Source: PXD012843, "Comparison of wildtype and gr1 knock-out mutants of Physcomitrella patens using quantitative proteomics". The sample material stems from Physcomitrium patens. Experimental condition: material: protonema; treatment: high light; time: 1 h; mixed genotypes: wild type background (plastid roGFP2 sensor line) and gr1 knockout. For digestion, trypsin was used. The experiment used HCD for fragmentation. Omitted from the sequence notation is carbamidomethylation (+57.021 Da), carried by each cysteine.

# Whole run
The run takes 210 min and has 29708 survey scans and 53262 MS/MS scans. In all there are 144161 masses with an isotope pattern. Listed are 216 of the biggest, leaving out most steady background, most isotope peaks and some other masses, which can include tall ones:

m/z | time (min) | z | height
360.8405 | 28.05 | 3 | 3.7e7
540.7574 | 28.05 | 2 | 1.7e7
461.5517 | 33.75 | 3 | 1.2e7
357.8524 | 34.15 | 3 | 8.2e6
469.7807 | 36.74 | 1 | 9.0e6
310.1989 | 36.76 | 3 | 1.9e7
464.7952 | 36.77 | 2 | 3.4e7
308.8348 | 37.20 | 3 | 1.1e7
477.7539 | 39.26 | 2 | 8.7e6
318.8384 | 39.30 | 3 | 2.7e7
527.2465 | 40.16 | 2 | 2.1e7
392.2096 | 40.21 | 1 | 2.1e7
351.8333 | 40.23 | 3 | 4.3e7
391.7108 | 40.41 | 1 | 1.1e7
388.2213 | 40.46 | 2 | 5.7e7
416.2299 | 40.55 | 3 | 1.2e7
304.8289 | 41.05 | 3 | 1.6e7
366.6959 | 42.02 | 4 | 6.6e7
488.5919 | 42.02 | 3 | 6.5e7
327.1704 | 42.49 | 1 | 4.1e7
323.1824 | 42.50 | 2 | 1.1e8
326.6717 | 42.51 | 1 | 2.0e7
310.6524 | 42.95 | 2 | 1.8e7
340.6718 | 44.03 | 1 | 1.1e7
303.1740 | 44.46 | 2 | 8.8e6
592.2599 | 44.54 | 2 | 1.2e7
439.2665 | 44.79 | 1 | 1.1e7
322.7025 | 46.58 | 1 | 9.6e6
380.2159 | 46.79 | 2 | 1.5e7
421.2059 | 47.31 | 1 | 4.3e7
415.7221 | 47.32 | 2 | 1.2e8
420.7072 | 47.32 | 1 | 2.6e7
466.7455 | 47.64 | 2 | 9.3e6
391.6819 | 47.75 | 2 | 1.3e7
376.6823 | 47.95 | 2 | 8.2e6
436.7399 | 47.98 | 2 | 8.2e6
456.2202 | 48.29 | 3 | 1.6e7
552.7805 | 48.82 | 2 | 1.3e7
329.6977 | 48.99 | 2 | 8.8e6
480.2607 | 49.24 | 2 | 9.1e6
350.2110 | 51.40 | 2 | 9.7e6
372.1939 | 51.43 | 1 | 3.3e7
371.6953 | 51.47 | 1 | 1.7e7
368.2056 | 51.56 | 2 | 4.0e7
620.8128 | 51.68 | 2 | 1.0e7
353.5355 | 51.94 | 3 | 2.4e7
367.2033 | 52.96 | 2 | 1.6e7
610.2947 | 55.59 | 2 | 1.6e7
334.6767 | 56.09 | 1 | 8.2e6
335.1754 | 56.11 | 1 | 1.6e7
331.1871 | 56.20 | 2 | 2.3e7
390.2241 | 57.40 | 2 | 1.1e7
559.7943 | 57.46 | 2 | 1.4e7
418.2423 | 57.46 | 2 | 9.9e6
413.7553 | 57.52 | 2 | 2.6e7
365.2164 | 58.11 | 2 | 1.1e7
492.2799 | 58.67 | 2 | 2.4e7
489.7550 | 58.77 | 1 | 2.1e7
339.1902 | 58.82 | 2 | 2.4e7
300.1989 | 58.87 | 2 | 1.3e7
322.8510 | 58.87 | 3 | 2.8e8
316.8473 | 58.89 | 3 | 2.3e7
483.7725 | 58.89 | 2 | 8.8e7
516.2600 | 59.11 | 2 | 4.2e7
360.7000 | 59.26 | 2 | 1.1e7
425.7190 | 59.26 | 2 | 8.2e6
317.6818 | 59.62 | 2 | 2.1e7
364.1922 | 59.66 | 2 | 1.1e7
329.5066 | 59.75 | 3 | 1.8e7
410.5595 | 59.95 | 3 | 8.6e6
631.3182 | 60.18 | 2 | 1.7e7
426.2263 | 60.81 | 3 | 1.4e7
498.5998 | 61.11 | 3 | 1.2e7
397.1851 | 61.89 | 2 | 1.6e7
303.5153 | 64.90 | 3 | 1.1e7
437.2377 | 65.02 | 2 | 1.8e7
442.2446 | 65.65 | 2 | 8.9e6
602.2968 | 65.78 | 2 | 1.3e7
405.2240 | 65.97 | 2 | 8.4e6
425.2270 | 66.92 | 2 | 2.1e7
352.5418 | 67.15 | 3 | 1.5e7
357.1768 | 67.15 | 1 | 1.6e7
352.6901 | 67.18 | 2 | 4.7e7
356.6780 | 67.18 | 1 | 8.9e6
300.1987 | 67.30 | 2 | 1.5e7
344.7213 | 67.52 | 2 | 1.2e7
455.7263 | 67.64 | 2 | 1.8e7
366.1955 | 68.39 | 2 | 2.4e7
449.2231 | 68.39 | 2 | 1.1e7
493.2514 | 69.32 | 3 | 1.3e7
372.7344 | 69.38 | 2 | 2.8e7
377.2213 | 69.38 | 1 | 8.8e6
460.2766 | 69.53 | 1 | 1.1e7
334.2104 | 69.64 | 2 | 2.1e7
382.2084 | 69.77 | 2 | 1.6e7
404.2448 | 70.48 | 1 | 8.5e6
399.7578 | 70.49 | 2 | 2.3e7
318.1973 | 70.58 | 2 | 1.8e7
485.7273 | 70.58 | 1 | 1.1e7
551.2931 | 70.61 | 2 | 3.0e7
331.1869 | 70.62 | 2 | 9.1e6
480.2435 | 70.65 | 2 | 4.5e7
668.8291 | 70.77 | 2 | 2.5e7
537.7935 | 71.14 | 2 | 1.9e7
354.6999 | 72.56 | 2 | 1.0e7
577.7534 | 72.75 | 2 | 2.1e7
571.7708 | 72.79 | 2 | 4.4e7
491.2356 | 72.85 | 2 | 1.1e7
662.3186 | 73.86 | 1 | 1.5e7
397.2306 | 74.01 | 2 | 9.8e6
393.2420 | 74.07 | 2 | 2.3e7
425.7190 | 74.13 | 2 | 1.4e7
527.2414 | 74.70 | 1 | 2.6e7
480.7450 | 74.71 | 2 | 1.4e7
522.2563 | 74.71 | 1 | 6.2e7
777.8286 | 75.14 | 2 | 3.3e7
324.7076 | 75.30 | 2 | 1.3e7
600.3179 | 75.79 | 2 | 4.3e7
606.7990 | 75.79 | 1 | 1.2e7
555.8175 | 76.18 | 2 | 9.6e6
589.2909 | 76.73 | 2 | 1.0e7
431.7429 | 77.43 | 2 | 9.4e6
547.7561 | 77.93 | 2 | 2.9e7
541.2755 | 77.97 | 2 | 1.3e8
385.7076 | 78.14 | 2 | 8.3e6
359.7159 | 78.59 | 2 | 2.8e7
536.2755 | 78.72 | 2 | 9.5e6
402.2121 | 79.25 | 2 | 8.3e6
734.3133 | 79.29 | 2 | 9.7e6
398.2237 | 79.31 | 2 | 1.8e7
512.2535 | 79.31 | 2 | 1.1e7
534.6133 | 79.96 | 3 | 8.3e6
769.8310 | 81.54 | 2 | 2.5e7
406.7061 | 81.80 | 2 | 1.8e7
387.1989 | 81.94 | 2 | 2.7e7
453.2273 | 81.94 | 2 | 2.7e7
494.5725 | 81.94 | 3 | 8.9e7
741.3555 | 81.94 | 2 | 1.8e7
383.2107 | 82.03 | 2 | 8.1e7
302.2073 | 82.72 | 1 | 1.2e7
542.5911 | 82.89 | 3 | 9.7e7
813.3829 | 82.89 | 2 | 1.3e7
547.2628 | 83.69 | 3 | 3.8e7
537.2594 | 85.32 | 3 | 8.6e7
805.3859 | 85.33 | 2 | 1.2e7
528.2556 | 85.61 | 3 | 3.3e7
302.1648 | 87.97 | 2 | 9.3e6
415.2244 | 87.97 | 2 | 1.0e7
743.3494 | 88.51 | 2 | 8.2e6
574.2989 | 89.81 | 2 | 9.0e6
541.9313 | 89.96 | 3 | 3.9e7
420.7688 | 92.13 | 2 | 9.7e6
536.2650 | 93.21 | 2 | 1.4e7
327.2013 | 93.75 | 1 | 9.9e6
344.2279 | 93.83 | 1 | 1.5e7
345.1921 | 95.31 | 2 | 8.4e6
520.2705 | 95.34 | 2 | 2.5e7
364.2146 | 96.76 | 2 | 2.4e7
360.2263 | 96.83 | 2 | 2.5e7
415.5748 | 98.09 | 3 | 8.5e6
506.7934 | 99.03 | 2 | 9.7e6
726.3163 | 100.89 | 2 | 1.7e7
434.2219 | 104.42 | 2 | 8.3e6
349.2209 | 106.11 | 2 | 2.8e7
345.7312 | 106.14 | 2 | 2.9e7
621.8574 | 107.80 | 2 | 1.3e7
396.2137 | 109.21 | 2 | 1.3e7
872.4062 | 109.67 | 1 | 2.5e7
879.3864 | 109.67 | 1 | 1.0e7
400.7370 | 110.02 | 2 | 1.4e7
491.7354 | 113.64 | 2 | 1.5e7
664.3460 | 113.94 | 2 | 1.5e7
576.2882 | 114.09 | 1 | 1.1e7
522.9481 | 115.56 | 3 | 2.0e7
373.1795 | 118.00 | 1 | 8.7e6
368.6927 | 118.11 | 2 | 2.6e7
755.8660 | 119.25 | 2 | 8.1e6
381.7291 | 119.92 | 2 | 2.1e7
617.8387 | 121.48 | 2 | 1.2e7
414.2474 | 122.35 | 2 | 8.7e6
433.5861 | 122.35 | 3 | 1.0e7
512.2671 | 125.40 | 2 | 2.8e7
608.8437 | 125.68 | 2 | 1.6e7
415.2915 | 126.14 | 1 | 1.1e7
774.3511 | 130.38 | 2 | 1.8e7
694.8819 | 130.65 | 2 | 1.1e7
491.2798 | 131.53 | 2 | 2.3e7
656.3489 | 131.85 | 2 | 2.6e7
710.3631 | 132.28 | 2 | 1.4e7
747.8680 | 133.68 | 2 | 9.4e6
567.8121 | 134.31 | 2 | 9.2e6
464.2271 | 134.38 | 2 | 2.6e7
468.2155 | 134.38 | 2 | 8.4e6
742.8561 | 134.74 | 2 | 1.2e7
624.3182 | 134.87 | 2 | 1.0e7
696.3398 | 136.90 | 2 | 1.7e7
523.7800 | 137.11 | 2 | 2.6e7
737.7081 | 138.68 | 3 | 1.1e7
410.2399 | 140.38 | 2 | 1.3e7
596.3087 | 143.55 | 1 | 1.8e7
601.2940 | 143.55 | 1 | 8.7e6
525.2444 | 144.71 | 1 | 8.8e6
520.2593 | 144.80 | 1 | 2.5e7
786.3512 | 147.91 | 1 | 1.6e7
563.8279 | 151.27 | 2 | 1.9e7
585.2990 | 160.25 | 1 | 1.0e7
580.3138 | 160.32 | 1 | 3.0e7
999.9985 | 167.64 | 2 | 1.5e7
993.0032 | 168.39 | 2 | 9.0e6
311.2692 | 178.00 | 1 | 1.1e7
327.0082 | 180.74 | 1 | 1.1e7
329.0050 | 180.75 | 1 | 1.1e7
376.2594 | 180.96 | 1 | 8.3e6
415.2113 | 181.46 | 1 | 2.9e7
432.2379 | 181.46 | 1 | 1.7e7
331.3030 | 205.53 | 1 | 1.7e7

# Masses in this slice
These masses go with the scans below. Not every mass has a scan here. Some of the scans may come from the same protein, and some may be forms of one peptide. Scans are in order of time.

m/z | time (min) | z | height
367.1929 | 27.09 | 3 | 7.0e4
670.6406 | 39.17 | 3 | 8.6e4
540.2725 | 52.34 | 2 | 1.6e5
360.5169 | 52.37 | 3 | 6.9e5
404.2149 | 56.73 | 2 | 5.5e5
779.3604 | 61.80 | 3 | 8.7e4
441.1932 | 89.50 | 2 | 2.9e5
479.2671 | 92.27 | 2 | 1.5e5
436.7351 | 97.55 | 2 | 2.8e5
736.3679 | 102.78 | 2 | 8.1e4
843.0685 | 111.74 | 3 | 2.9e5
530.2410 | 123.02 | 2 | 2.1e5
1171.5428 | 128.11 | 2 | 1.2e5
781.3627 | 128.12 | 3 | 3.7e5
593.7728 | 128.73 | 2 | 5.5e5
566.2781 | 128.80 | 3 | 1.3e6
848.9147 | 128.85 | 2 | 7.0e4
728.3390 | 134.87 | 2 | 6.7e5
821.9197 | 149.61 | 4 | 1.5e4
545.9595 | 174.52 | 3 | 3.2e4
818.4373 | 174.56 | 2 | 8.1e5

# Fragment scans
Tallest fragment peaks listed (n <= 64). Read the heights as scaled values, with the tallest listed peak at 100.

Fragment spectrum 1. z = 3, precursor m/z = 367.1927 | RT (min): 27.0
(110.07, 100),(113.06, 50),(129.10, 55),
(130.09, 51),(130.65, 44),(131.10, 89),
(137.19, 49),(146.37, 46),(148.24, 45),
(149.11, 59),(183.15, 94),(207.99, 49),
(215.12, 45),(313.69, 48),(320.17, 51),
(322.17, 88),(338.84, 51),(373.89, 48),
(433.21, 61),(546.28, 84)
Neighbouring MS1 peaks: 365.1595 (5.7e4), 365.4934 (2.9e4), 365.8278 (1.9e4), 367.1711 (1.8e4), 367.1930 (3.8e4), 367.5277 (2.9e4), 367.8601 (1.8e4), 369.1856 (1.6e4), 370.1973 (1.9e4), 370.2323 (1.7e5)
Best hit: YRHPLEER - fairly high
Protein: isoleucine--tRNA ligase (LOC112294387, A0A2K1J2V1)
Annotation: 110.07: imm. H, 322.17: y5²⁺, 546.28: y4, 433.21: y3, 320.17: b2, 215.12: y5³⁺

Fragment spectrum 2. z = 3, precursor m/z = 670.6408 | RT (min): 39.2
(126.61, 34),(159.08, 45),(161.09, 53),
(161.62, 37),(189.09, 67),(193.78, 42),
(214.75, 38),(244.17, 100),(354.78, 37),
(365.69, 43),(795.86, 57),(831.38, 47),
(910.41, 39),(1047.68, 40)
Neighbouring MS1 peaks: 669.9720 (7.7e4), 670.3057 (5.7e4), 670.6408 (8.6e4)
Best hit: TSSAASEGEETGKESPSEPK with an M+2 precursor - low
Protein: Formamidopyrimidine-DNA glycosylase catalytic domain-containing protein (LOC112285495, A0A2K1K8K5), if the peptide is right
Annotation: 244.17: y2, 189.09: b2, 795.86: y15²⁺, 161.09: a2, 831.38: y16²⁺, 159.08: SA internal, 910.41: y18²⁺

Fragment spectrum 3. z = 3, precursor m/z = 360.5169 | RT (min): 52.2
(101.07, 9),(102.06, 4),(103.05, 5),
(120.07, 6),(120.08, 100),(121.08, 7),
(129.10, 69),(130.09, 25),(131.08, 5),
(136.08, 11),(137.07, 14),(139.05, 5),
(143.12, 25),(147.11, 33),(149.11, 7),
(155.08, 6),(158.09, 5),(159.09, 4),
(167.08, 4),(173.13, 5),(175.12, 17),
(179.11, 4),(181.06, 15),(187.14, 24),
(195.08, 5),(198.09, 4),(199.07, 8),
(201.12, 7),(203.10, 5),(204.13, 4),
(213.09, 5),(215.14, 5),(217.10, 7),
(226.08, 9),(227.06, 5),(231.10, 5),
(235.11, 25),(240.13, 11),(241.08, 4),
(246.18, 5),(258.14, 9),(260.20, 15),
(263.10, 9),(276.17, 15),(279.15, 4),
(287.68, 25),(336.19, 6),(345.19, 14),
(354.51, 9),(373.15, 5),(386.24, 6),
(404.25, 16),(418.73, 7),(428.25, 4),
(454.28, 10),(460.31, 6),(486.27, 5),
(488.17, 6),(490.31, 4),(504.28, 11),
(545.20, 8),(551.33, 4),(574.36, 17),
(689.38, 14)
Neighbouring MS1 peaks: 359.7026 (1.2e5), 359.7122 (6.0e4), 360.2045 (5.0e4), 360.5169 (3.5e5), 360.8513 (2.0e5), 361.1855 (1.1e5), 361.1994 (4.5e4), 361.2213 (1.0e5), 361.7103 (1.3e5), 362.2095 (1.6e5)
Best hit: QDFDGLKEK - high
Protein: NAD-dependent epimerase/dehydratase domain-containing protein (LOC112275182, A9SEW4)
Annotation: 120.08: imm. F, 129.10: y1-H2O, 147.11: y1, 130.09: y1-NH3, 235.11: DF-CO internal, 287.68: y5²⁺, 574.36: y5, 404.25: y3, 689.38: y6, 345.19: y6²⁺, 101.07: a1, 263.10: DF internal, 226.08: b2-H2O, 354.51: parent-H2O³⁺, 258.14: y2-H2O, 545.20: b5-H2O, 418.73: y7²⁺, 488.17: b4-H2O, 386.24: y3-H2O, 336.19: y6-H2O²⁺, 227.06: b2-NH3, 373.15: b3-H2O, 102.06: imm. E, 428.25: GLKE internal

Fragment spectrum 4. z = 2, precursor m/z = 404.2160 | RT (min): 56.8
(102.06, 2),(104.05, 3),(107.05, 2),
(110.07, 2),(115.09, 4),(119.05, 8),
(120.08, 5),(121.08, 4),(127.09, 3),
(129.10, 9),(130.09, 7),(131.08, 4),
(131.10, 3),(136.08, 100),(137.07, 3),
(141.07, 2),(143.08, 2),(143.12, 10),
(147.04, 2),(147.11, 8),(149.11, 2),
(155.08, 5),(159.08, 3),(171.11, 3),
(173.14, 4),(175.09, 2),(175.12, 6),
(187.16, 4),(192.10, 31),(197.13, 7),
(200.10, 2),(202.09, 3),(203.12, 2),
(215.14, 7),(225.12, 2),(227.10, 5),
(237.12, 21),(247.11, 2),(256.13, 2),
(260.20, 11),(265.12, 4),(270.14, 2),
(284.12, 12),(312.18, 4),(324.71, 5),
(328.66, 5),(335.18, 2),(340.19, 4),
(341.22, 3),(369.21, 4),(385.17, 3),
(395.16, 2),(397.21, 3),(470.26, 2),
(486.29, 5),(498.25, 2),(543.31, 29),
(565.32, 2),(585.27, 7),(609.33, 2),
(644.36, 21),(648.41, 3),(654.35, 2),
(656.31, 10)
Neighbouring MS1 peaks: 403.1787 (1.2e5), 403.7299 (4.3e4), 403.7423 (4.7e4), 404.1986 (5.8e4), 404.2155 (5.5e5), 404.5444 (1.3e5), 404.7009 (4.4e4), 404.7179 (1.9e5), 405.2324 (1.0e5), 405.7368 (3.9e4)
Best hit: YTGPELK - high
Protein: Formamidopyrimidine-DNA glycosylase catalytic domain-containing protein (LOC112285495, A0A2K1K8K5)
Annotation: 136.08: imm. Y, 543.31: y5, 644.36: y6, 237.12: a2, 284.12: GPE internal, 260.20: y2, 129.10: y1-H2O, 147.11: y1, 130.09: y1-NH3, 155.08: GP internal, 486.29: y4, 227.10: PE internal, 265.12: b2, 131.08: TG-CO internal, 340.19: PEL internal, 127.09: GP-CO internal, 385.17: TGPE internal, 397.21: GPEL internal, 159.08: TG internal, 102.06: imm. E, 247.11: b2-H2O, 256.13: TGP internal, 141.07: TG-H2O internal

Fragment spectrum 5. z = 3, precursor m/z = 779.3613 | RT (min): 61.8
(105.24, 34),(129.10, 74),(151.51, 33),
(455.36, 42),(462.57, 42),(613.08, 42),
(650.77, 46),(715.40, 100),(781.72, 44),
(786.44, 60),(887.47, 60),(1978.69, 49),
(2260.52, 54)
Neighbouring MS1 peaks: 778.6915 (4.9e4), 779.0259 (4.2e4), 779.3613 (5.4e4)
Best hit: AKAESEAEDGSGDAETAATTPTPK with an M+2 precursor - low
Protein: Formamidopyrimidine-DNA glycosylase catalytic domain-containing protein (LOC112285495, A0A2K1K8K5), if the peptide is right
Annotation: 715.40: y7, 129.10: y1-H2O, 887.47: y9, 786.44: y8, 650.77: b14-H2O²⁺

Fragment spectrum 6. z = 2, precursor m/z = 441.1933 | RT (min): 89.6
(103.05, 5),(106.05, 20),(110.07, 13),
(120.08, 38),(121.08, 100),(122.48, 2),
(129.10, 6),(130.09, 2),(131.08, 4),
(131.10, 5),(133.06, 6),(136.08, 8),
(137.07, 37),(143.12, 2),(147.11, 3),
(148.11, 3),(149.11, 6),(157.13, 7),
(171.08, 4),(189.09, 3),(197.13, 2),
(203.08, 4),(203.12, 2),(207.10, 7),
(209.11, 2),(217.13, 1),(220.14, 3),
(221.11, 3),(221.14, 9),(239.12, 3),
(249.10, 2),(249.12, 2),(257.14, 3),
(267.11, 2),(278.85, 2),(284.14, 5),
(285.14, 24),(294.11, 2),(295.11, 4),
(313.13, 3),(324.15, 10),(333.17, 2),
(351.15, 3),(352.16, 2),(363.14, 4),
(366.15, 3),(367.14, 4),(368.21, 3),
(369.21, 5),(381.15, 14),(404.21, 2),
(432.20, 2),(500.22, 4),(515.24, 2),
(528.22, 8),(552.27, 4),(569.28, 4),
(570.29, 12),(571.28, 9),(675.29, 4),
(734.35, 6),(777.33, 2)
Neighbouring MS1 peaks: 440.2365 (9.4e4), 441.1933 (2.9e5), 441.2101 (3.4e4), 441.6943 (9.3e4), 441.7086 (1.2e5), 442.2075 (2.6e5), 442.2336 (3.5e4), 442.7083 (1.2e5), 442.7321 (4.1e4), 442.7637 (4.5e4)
Best hit: DQHFFTS - fairly high
Protein: NAD-dependent epimerase/dehydratase domain-containing protein (LOC112275182, A9SEW4)
Annotation: 120.08: imm. F, 106.05: y1, 381.15: b3, 110.07: imm. H, 528.22: b4, 207.10: y2, 675.29: b5, 363.14: b3-H2O, 189.09: y2-H2O, 432.20: HFF internal

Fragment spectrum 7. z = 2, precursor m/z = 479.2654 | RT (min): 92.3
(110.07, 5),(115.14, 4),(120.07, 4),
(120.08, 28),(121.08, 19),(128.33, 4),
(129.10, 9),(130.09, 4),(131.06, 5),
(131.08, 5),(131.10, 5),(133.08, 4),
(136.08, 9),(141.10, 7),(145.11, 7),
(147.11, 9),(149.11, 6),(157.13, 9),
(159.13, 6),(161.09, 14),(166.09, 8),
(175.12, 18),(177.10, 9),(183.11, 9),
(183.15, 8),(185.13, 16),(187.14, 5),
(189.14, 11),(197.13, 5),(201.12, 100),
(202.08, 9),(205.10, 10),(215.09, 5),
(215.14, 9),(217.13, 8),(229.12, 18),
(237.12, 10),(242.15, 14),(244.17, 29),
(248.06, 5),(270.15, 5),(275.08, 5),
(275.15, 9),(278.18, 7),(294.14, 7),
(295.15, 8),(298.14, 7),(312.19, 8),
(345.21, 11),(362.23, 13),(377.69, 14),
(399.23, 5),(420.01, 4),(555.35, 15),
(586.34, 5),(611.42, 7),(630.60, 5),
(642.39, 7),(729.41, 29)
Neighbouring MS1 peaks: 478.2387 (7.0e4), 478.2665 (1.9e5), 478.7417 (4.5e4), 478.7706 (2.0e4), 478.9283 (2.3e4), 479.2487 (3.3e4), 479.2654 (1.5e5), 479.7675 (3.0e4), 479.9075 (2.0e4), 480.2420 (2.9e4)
Best hit: DLSSPITPK - high
Protein: Formamidopyrimidine-DNA glycosylase catalytic domain-containing protein (LOC112285495, A0A2K1K8K5)
Annotation: 201.12: a2, 729.41: y7, 244.17: y2, 229.12: b2, 555.35: y5, 345.21: y3, 147.11: y1, 129.10: y1-H2O, 312.19: PIT internal, 642.39: y6, 298.14: b3-H2O, 278.18: y5²⁺, 130.09: y1-NH3

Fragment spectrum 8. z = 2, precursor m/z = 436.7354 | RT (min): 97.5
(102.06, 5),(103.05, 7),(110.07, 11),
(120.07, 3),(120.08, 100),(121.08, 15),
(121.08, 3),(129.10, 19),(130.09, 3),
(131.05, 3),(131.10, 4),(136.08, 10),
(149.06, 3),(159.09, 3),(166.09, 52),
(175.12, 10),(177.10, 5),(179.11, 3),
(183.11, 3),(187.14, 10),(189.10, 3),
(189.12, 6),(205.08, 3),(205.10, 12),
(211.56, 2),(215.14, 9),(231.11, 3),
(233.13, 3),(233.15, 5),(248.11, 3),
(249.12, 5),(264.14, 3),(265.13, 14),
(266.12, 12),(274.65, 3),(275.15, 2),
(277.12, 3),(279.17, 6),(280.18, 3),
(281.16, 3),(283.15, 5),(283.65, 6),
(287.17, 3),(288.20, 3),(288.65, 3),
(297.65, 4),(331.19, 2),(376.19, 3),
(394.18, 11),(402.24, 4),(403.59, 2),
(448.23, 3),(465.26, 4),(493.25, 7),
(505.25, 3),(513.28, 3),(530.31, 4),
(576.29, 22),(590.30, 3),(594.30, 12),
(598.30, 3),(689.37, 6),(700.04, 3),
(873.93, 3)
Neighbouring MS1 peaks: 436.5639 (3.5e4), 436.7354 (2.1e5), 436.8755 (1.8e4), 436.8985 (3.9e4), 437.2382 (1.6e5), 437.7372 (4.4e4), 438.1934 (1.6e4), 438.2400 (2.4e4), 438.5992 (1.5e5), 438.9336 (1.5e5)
Best hit: AGHQVTLF - high
Protein: NAD-dependent epimerase/dehydratase domain-containing protein (LOC112275182, A9SEW4)
Annotation: 120.08: imm. F, 166.09: y1, 576.29: b6-H2O, 266.12: b3, 594.30: b6, 110.07: imm. H, 394.18: b4, 187.14: TL-CO internal, 215.14: TL internal, 493.25: b5, 279.17: y2, 689.37: b7-H2O, 465.26: a5, 297.65: b6²⁺, 121.08: imm. F 13C, 248.11: b3-H2O, 288.65: b6-H2O²⁺

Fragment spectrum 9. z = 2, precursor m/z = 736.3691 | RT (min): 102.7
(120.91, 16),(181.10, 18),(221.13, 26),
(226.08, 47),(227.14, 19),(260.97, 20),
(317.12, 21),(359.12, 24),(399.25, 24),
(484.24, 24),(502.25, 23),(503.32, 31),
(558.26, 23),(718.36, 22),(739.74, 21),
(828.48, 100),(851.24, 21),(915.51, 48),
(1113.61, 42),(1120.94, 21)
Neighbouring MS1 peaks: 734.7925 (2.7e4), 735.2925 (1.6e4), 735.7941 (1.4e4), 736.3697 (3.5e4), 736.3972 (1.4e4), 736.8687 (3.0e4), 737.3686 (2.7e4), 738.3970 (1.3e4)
Best hit: ENDPTSPEVSVGIK - fairly high
Protein: Glucose-methanol-choline oxidoreductase C-terminal domain-containing protein (LOC112284991, A9RD44)
Annotation: 828.48: y8, 915.51: y9, 226.08: b2-H2O, 1113.61: y11, 503.32: y5, 359.12: b3

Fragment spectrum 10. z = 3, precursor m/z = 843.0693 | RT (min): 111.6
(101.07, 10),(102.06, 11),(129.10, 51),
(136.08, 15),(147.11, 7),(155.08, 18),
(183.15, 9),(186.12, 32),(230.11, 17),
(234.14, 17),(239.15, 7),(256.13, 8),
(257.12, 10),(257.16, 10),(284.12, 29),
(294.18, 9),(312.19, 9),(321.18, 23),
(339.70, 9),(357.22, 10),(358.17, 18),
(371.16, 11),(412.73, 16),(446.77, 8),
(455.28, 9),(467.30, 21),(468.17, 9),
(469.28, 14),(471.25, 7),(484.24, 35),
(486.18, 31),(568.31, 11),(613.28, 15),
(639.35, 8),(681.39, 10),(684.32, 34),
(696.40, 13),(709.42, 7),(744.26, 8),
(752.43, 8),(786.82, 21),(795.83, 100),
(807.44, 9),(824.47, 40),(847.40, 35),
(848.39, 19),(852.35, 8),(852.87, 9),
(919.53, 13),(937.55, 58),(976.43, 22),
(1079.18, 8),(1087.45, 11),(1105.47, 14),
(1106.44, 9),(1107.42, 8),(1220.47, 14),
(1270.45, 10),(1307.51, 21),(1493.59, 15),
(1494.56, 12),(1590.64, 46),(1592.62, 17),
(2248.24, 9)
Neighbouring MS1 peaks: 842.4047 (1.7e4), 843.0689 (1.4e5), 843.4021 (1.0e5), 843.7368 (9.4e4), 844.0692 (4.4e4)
Best hit: GKAPITQQLPGESDEEYAEYSSK - high
Protein: NAD-dependent epimerase/dehydratase domain-containing protein (LOC112275182, A9SEW4)
Annotation: 795.83: y14²⁺, 937.55: b9, 129.10: y1-H2O, 1590.64: y14, 824.47: b8, 484.24: y4, 684.32: y6, 186.12: b2, 486.18: PGESD internal, 284.12: PGE internal, 321.18: y3, 976.43: y8, 467.30: b5, 786.82: y14-H2O²⁺, 155.08: PG internal, 358.17: TQQ internal, 230.11: TQ internal, 234.14: y2, 412.73: b8²⁺, 613.28: y5, 136.08: imm. Y, 1493.59: y13, 1105.47: y9, 469.28: b9²⁺, 696.40: b7, 919.53: b9-H2O, 1087.45: y9-H2O, 568.31: PITQQ internal, 371.16: PGES internal, 102.06: imm. E, 101.07: imm. Q, 681.39: PITQQL internal, 257.16: b3, 257.12: QQ internal, 807.44: b8-NH3, 294.18: PIT-H2O internal, 339.70: b7-H2O²⁺, 312.19: PIT internal, 471.25: ITQQ internal, 239.15: b3-H2O, 147.11: y1

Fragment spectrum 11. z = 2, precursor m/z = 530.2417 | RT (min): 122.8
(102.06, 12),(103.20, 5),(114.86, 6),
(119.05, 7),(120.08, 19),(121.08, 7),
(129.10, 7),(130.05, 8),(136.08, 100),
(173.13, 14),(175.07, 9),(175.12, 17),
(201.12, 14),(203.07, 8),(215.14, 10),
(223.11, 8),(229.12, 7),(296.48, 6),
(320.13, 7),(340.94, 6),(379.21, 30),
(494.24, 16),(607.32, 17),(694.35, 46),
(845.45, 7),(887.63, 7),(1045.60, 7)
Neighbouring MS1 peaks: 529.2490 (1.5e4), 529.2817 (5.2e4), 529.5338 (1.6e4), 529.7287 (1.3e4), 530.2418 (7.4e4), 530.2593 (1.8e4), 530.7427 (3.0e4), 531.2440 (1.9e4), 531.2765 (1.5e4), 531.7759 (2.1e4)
Best hit: DSYSLDFGR - high
Protein: NAD-dependent epimerase/dehydratase domain-containing protein (LOC112275182, A9SEW4)
Annotation: 136.08: imm. Y, 694.35: y6, 379.21: y3, 120.08: imm. F, 175.12: y1, 607.32: y5, 494.24: y4, 173.13: SL-CO internal, 201.12: SL internal, 175.07: a2, 203.07: b2, 229.12: LD internal, 320.13: DFG internal

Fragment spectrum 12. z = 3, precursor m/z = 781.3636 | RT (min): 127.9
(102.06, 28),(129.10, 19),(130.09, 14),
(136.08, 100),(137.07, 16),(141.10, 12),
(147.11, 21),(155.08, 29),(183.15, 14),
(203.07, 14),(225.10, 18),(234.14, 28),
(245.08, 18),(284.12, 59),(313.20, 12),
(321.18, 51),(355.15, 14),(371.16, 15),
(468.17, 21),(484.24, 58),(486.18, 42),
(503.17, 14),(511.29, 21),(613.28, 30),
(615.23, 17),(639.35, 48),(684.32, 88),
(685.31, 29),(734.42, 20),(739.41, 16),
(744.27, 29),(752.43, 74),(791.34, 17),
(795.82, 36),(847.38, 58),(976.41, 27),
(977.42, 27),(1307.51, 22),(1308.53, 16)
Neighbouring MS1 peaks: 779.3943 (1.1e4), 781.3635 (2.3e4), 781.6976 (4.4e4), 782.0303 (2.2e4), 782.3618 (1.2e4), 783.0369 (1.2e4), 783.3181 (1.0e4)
Compared with scan 10, this peptide measures about 185.12 Da lighter. Shared peaks include that scan's y1, y2, y3, y4, y5, y6, y8 and y14²⁺. Shifted by that mass: scan 10's b7 to 511.29 (b5 here), b8 to 639.35 (b6 here), b9 to 752.43 (b7 here).
Best hit: APITQQLPGESDEEYAEYSSK - high
Protein: NAD-dependent epimerase/dehydratase domain-containing protein (LOC112275182, A9SEW4)
Annotation: 136.08: imm. Y, 684.32: y6, 752.43: b7, 284.12: PGE internal, 484.24: y4, 847.38: y7, 321.18: y3, 639.35: b6, 486.18: PGESD internal, 795.82: y14²⁺, 613.28: y5, 155.08: PG internal, 102.06: imm. E, 234.14: y2, 977.42: y8 13C, 976.41: y8, 147.11: y1, 511.29: b5, 734.42: b7-H2O, 129.10: y1-H2O, 245.08: DE internal, 615.23: PGESDE internal, 371.16: PGES internal, 203.07: SD internal, 130.09: y1-NH3, 141.10: a2

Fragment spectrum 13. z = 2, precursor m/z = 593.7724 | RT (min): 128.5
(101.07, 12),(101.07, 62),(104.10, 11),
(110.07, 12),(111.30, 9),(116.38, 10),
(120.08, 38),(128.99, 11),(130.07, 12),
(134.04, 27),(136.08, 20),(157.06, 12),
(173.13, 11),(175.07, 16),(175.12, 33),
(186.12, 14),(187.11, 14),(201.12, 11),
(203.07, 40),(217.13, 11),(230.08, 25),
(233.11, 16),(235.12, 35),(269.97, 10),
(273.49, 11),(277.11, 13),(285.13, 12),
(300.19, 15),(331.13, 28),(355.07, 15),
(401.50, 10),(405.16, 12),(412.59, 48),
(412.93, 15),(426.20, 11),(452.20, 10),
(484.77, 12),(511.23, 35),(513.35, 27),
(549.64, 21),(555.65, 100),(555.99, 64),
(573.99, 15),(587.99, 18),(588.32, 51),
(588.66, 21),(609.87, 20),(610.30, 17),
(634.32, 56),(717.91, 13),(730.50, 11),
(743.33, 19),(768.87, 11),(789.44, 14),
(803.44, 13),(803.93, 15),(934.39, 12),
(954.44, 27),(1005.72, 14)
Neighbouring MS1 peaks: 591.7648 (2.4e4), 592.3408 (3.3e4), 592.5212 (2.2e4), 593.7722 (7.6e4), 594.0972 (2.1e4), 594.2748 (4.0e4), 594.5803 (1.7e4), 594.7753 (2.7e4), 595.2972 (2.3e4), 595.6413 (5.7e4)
Best hit: SDQLPHFEVD - high
Protein: NAD-dependent epimerase/dehydratase domain-containing protein (LOC112275182, A9SEW4)
Annotation: 101.07: imm. Q, 203.07: b2, 120.08: imm. F, 331.13: b3, 134.04: y1, 954.44: b8, 743.33: y6, 175.07: a2, 233.11: y2, 110.07: imm. H, 426.20: b4-H2O

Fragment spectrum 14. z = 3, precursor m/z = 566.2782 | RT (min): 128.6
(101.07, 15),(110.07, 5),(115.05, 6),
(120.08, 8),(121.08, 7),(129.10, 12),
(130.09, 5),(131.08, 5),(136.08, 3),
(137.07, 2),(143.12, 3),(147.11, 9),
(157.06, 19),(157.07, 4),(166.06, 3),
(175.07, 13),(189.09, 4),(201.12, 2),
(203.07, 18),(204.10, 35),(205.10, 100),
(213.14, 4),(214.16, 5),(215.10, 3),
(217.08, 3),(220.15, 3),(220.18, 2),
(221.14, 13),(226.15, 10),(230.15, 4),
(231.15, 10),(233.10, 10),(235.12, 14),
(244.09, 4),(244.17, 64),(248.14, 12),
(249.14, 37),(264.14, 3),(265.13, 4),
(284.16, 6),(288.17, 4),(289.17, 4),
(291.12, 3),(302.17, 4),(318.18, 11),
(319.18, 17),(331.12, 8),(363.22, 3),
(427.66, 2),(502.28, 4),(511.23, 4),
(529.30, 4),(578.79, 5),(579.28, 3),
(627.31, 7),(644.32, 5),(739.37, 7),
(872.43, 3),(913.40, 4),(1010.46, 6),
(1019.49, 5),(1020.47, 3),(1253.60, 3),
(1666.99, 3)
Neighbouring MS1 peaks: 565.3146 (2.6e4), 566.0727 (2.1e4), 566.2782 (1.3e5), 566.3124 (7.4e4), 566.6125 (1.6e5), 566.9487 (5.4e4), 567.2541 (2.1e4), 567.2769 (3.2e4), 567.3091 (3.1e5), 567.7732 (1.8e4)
Compared with scan 13, the neutral mass is about 510.28 Da heavier. Recurring here: that scan's b2 and b3. Shifted by that mass: scan 13's y1 to 644.32 (y6 here), y6 to 1253.60 (y11 here).
Best hit: SDQLPHFEVDAVDPK - high
Protein: NAD-dependent epimerase/dehydratase domain-containing protein (LOC112275182, A9SEW4)
Annotation: 244.17: y2, 203.07: b2, 101.07: imm. Q, 175.07: a2, 129.10: y1-H2O, 226.15: y2-H2O, 147.11: y1, 331.12: b3, 120.08: imm. F, 627.31: y11²⁺, 739.37: y13-NH3²⁺, 578.79: y10²⁺, 644.32: y6, 130.09: y1-NH3, 110.07: imm. H, 1019.49: y9, 511.23: PHFE internal, 529.30: y5, 1253.60: y11, 872.43: y8

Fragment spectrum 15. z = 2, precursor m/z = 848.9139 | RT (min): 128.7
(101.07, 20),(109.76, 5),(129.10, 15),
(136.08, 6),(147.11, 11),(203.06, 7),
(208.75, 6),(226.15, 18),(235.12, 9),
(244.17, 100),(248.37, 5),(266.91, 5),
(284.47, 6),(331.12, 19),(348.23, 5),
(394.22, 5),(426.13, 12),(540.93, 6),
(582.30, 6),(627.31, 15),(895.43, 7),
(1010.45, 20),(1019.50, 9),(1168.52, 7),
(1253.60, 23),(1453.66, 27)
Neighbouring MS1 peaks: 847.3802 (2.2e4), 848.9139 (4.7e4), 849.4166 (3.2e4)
Same neutral mass as scan 14, at another charge and at about the same time. The peaks in common include scan 14's b2, b3, y1, y2, y9, y11 and y11²⁺.
Best hit: SDQLPHFEVDAVDPK - high
Protein: NAD-dependent epimerase/dehydratase domain-containing protein (LOC112275182, A9SEW4)
Annotation: 244.17: y2, 1453.66: b13, 1253.60: y11, 101.07: imm. Q, 331.12: b3, 226.15: y2-H2O, 627.31: y11²⁺, 129.10: y1-H2O, 147.11: y1, 1019.50: y9, 235.12: PH internal, 1168.52: b10, 203.06: b2

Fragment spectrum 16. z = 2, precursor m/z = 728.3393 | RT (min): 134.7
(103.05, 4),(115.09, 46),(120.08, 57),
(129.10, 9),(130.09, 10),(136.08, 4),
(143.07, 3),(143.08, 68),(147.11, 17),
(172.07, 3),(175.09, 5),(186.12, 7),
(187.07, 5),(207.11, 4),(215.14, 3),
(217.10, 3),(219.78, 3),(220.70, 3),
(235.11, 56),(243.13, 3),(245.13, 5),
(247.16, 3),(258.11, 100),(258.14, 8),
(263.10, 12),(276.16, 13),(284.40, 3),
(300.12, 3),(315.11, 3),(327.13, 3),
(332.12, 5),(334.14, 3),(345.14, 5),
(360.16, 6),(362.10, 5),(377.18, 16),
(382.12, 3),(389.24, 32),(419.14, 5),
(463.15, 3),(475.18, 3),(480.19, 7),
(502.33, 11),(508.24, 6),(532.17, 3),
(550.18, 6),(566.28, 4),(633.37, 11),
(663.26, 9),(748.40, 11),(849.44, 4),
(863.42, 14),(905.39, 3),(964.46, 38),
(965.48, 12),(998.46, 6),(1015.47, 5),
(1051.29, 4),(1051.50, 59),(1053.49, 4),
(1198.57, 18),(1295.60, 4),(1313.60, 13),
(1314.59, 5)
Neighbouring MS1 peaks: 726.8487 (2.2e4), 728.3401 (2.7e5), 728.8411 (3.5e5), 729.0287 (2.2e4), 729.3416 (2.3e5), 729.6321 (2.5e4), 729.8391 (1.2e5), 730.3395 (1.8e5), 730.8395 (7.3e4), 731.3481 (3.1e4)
Best hit: AADFSTDDMILEK - high
Protein: NAD-dependent epimerase/dehydratase domain-containing protein (LOC112275182, A9SEW4)
Annotation: 258.11: b3, 143.08: b2, 1051.50: y9, 120.08: imm. F, 235.11: FS internal, 115.09: a2, 964.46: y8, 389.24: y3, 1198.57: y10, 147.11: y1, 863.42: y7, 276.16: y2, 1313.60: y11, 263.10: DF internal, 748.40: y6, 502.33: y4, 633.37: y5, 130.09: y1-NH3, 129.10: y1-H2O, 258.14: y2-H2O, 360.16: DMI internal, 187.07: AD internal, 419.14: STDD internal, 1295.60: y11-H2O, 207.11: FS-CO internal, 334.14: ADF internal, 463.15: TDDM internal, 217.10: FS-H2O internal

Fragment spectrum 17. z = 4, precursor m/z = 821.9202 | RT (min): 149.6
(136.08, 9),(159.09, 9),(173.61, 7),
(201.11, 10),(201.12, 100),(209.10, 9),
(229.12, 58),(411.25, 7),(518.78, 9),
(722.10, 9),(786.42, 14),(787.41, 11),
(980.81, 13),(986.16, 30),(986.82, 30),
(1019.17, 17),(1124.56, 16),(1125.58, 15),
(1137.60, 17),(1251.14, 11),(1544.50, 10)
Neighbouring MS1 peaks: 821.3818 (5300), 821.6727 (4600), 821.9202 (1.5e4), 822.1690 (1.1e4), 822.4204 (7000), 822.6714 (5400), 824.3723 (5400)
Best hit: DIVGQGLTDHPTTNWIQGNVTHIGNTEIPR with an M+1 precursor - low
Protein: Glucose-methanol-choline oxidoreductase C-terminal domain-containing protein (LOC112284991, A9RD44), if the peptide is right
Annotation: 201.12: a2, 229.12: b2, 986.16: y27³⁺, 1019.17: y28³⁺, 1137.60: y10, 786.42: y7, 159.09: imm. W, 518.78: y9²⁺

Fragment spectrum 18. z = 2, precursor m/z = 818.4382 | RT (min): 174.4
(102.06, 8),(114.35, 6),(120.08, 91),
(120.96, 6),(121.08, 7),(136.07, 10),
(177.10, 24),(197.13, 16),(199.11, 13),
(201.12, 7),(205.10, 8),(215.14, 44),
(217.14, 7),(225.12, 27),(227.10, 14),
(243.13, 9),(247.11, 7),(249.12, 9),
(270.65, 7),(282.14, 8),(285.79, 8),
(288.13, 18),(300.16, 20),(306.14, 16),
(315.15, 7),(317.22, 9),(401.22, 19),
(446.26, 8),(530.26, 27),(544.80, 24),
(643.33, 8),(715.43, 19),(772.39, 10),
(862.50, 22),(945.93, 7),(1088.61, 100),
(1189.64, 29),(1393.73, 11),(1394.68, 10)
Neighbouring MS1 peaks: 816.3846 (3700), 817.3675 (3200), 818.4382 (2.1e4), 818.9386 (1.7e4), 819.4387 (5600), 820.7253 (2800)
Best hit: ELGFTPEFGLVEGLK - high
Protein: NAD-dependent epimerase/dehydratase domain-containing protein (LOC112275182, A9SEW4)
Annotation: 1088.61: y10, 120.08: imm. F, 215.14: a2, 1189.64: y11, 530.26: b5-H2O, 225.12: b2-H2O, 544.80: y10²⁺, 177.10: GF-CO internal, 862.50: y8, 300.16: b3, 715.43: y7, 288.13: GFT-H2O internal, 306.14: GFT internal, 227.10: PE internal, 199.11: TP internal, 1393.73: y13, 317.22: y3, 249.12: FT internal, 243.13: b2, 446.26: y4, 205.10: GF internal, 282.14: b3-H2O, 102.06: a1

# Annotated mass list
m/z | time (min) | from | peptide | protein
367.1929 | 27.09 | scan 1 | YRHPLEER | isoleucine--tRNA ligase (A0A2K1J2V1)
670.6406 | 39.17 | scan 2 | TSSAASEGEETGKESPSEPK with an M+2 precursor (uncertain) | Formamidopyrimidine-DNA glycosylase catalytic domain-containing protein (A0A2K1K8K5), if the peptide is right
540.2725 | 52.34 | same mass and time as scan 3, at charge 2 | QDFDGLKEK | NAD-dependent epimerase/dehydratase domain-containing protein (A9SEW4)
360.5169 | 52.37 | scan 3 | QDFDGLKEK | NAD-dependent epimerase/dehydratase domain-containing protein (A9SEW4)
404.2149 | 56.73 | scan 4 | YTGPELK | Formamidopyrimidine-DNA glycosylase catalytic domain-containing protein (A0A2K1K8K5)
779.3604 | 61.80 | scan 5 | AKAESEAEDGSGDAETAATTPTPK with an M+2 precursor (uncertain) | Formamidopyrimidine-DNA glycosylase catalytic domain-containing protein (A0A2K1K8K5), if the peptide is right
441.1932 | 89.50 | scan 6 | DQHFFTS | NAD-dependent epimerase/dehydratase domain-containing protein (A9SEW4)
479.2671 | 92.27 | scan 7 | DLSSPITPK | Formamidopyrimidine-DNA glycosylase catalytic domain-containing protein (A0A2K1K8K5)
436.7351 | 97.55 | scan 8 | AGHQVTLF | NAD-dependent epimerase/dehydratase domain-containing protein (A9SEW4)
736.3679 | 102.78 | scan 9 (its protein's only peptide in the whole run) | ENDPTSPEVSVGIK | Glucose-methanol-choline oxidoreductase C-terminal domain-containing protein (A9RD44) (rests on one peptide)
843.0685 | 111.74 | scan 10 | GKAPITQQLPGESDEEYAEYSSK | NAD-dependent epimerase/dehydratase domain-containing protein (A9SEW4)
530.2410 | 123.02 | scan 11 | DSYSLDFGR | NAD-dependent epimerase/dehydratase domain-containing protein (A9SEW4)
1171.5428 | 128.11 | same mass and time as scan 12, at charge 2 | APITQQLPGESDEEYAEYSSK | NAD-dependent epimerase/dehydratase domain-containing protein (A9SEW4)
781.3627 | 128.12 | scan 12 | APITQQLPGESDEEYAEYSSK | NAD-dependent epimerase/dehydratase domain-containing protein (A9SEW4)
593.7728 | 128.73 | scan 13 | SDQLPHFEVD | NAD-dependent epimerase/dehydratase domain-containing protein (A9SEW4)
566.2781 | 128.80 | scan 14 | SDQLPHFEVDAVDPK | NAD-dependent epimerase/dehydratase domain-containing protein (A9SEW4)
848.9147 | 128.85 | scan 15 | SDQLPHFEVDAVDPK | NAD-dependent epimerase/dehydratase domain-containing protein (A9SEW4)
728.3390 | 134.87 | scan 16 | AADFSTDDMILEK | NAD-dependent epimerase/dehydratase domain-containing protein (A9SEW4)
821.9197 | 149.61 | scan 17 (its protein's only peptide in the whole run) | DIVGQGLTDHPTTNWIQGNVTHIGNTEIPR with an M+1 precursor (uncertain) | Glucose-methanol-choline oxidoreductase C-terminal domain-containing protein (A9RD44), if the peptide is right (rests on one peptide)
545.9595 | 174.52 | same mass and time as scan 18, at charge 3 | ELGFTPEFGLVEGLK | NAD-dependent epimerase/dehydratase domain-containing protein (A9SEW4)
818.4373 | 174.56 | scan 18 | ELGFTPEFGLVEGLK | NAD-dependent epimerase/dehydratase domain-containing protein (A9SEW4)

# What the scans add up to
- Scans 3, 6, 8, 10, 11, 12, 13, 14, 15, 16 and 18: 10 peptides of NAD-dependent epimerase/dehydratase domain-containing protein (LOC112275182, A9SEW4). These scans cover residues 114-121, 124-146, 155-163, 208-222, 357-363, 370-393 and 399-411 of its 420 residues.
- Scans 4 and 7: 2 peptides of Formamidopyrimidine-DNA glycosylase catalytic domain-containing protein (LOC112285495, A0A2K1K8K5). These scans cover residues 278-284 and 423-431 of its 506 residues. Scans 2 and 5 may belong here too.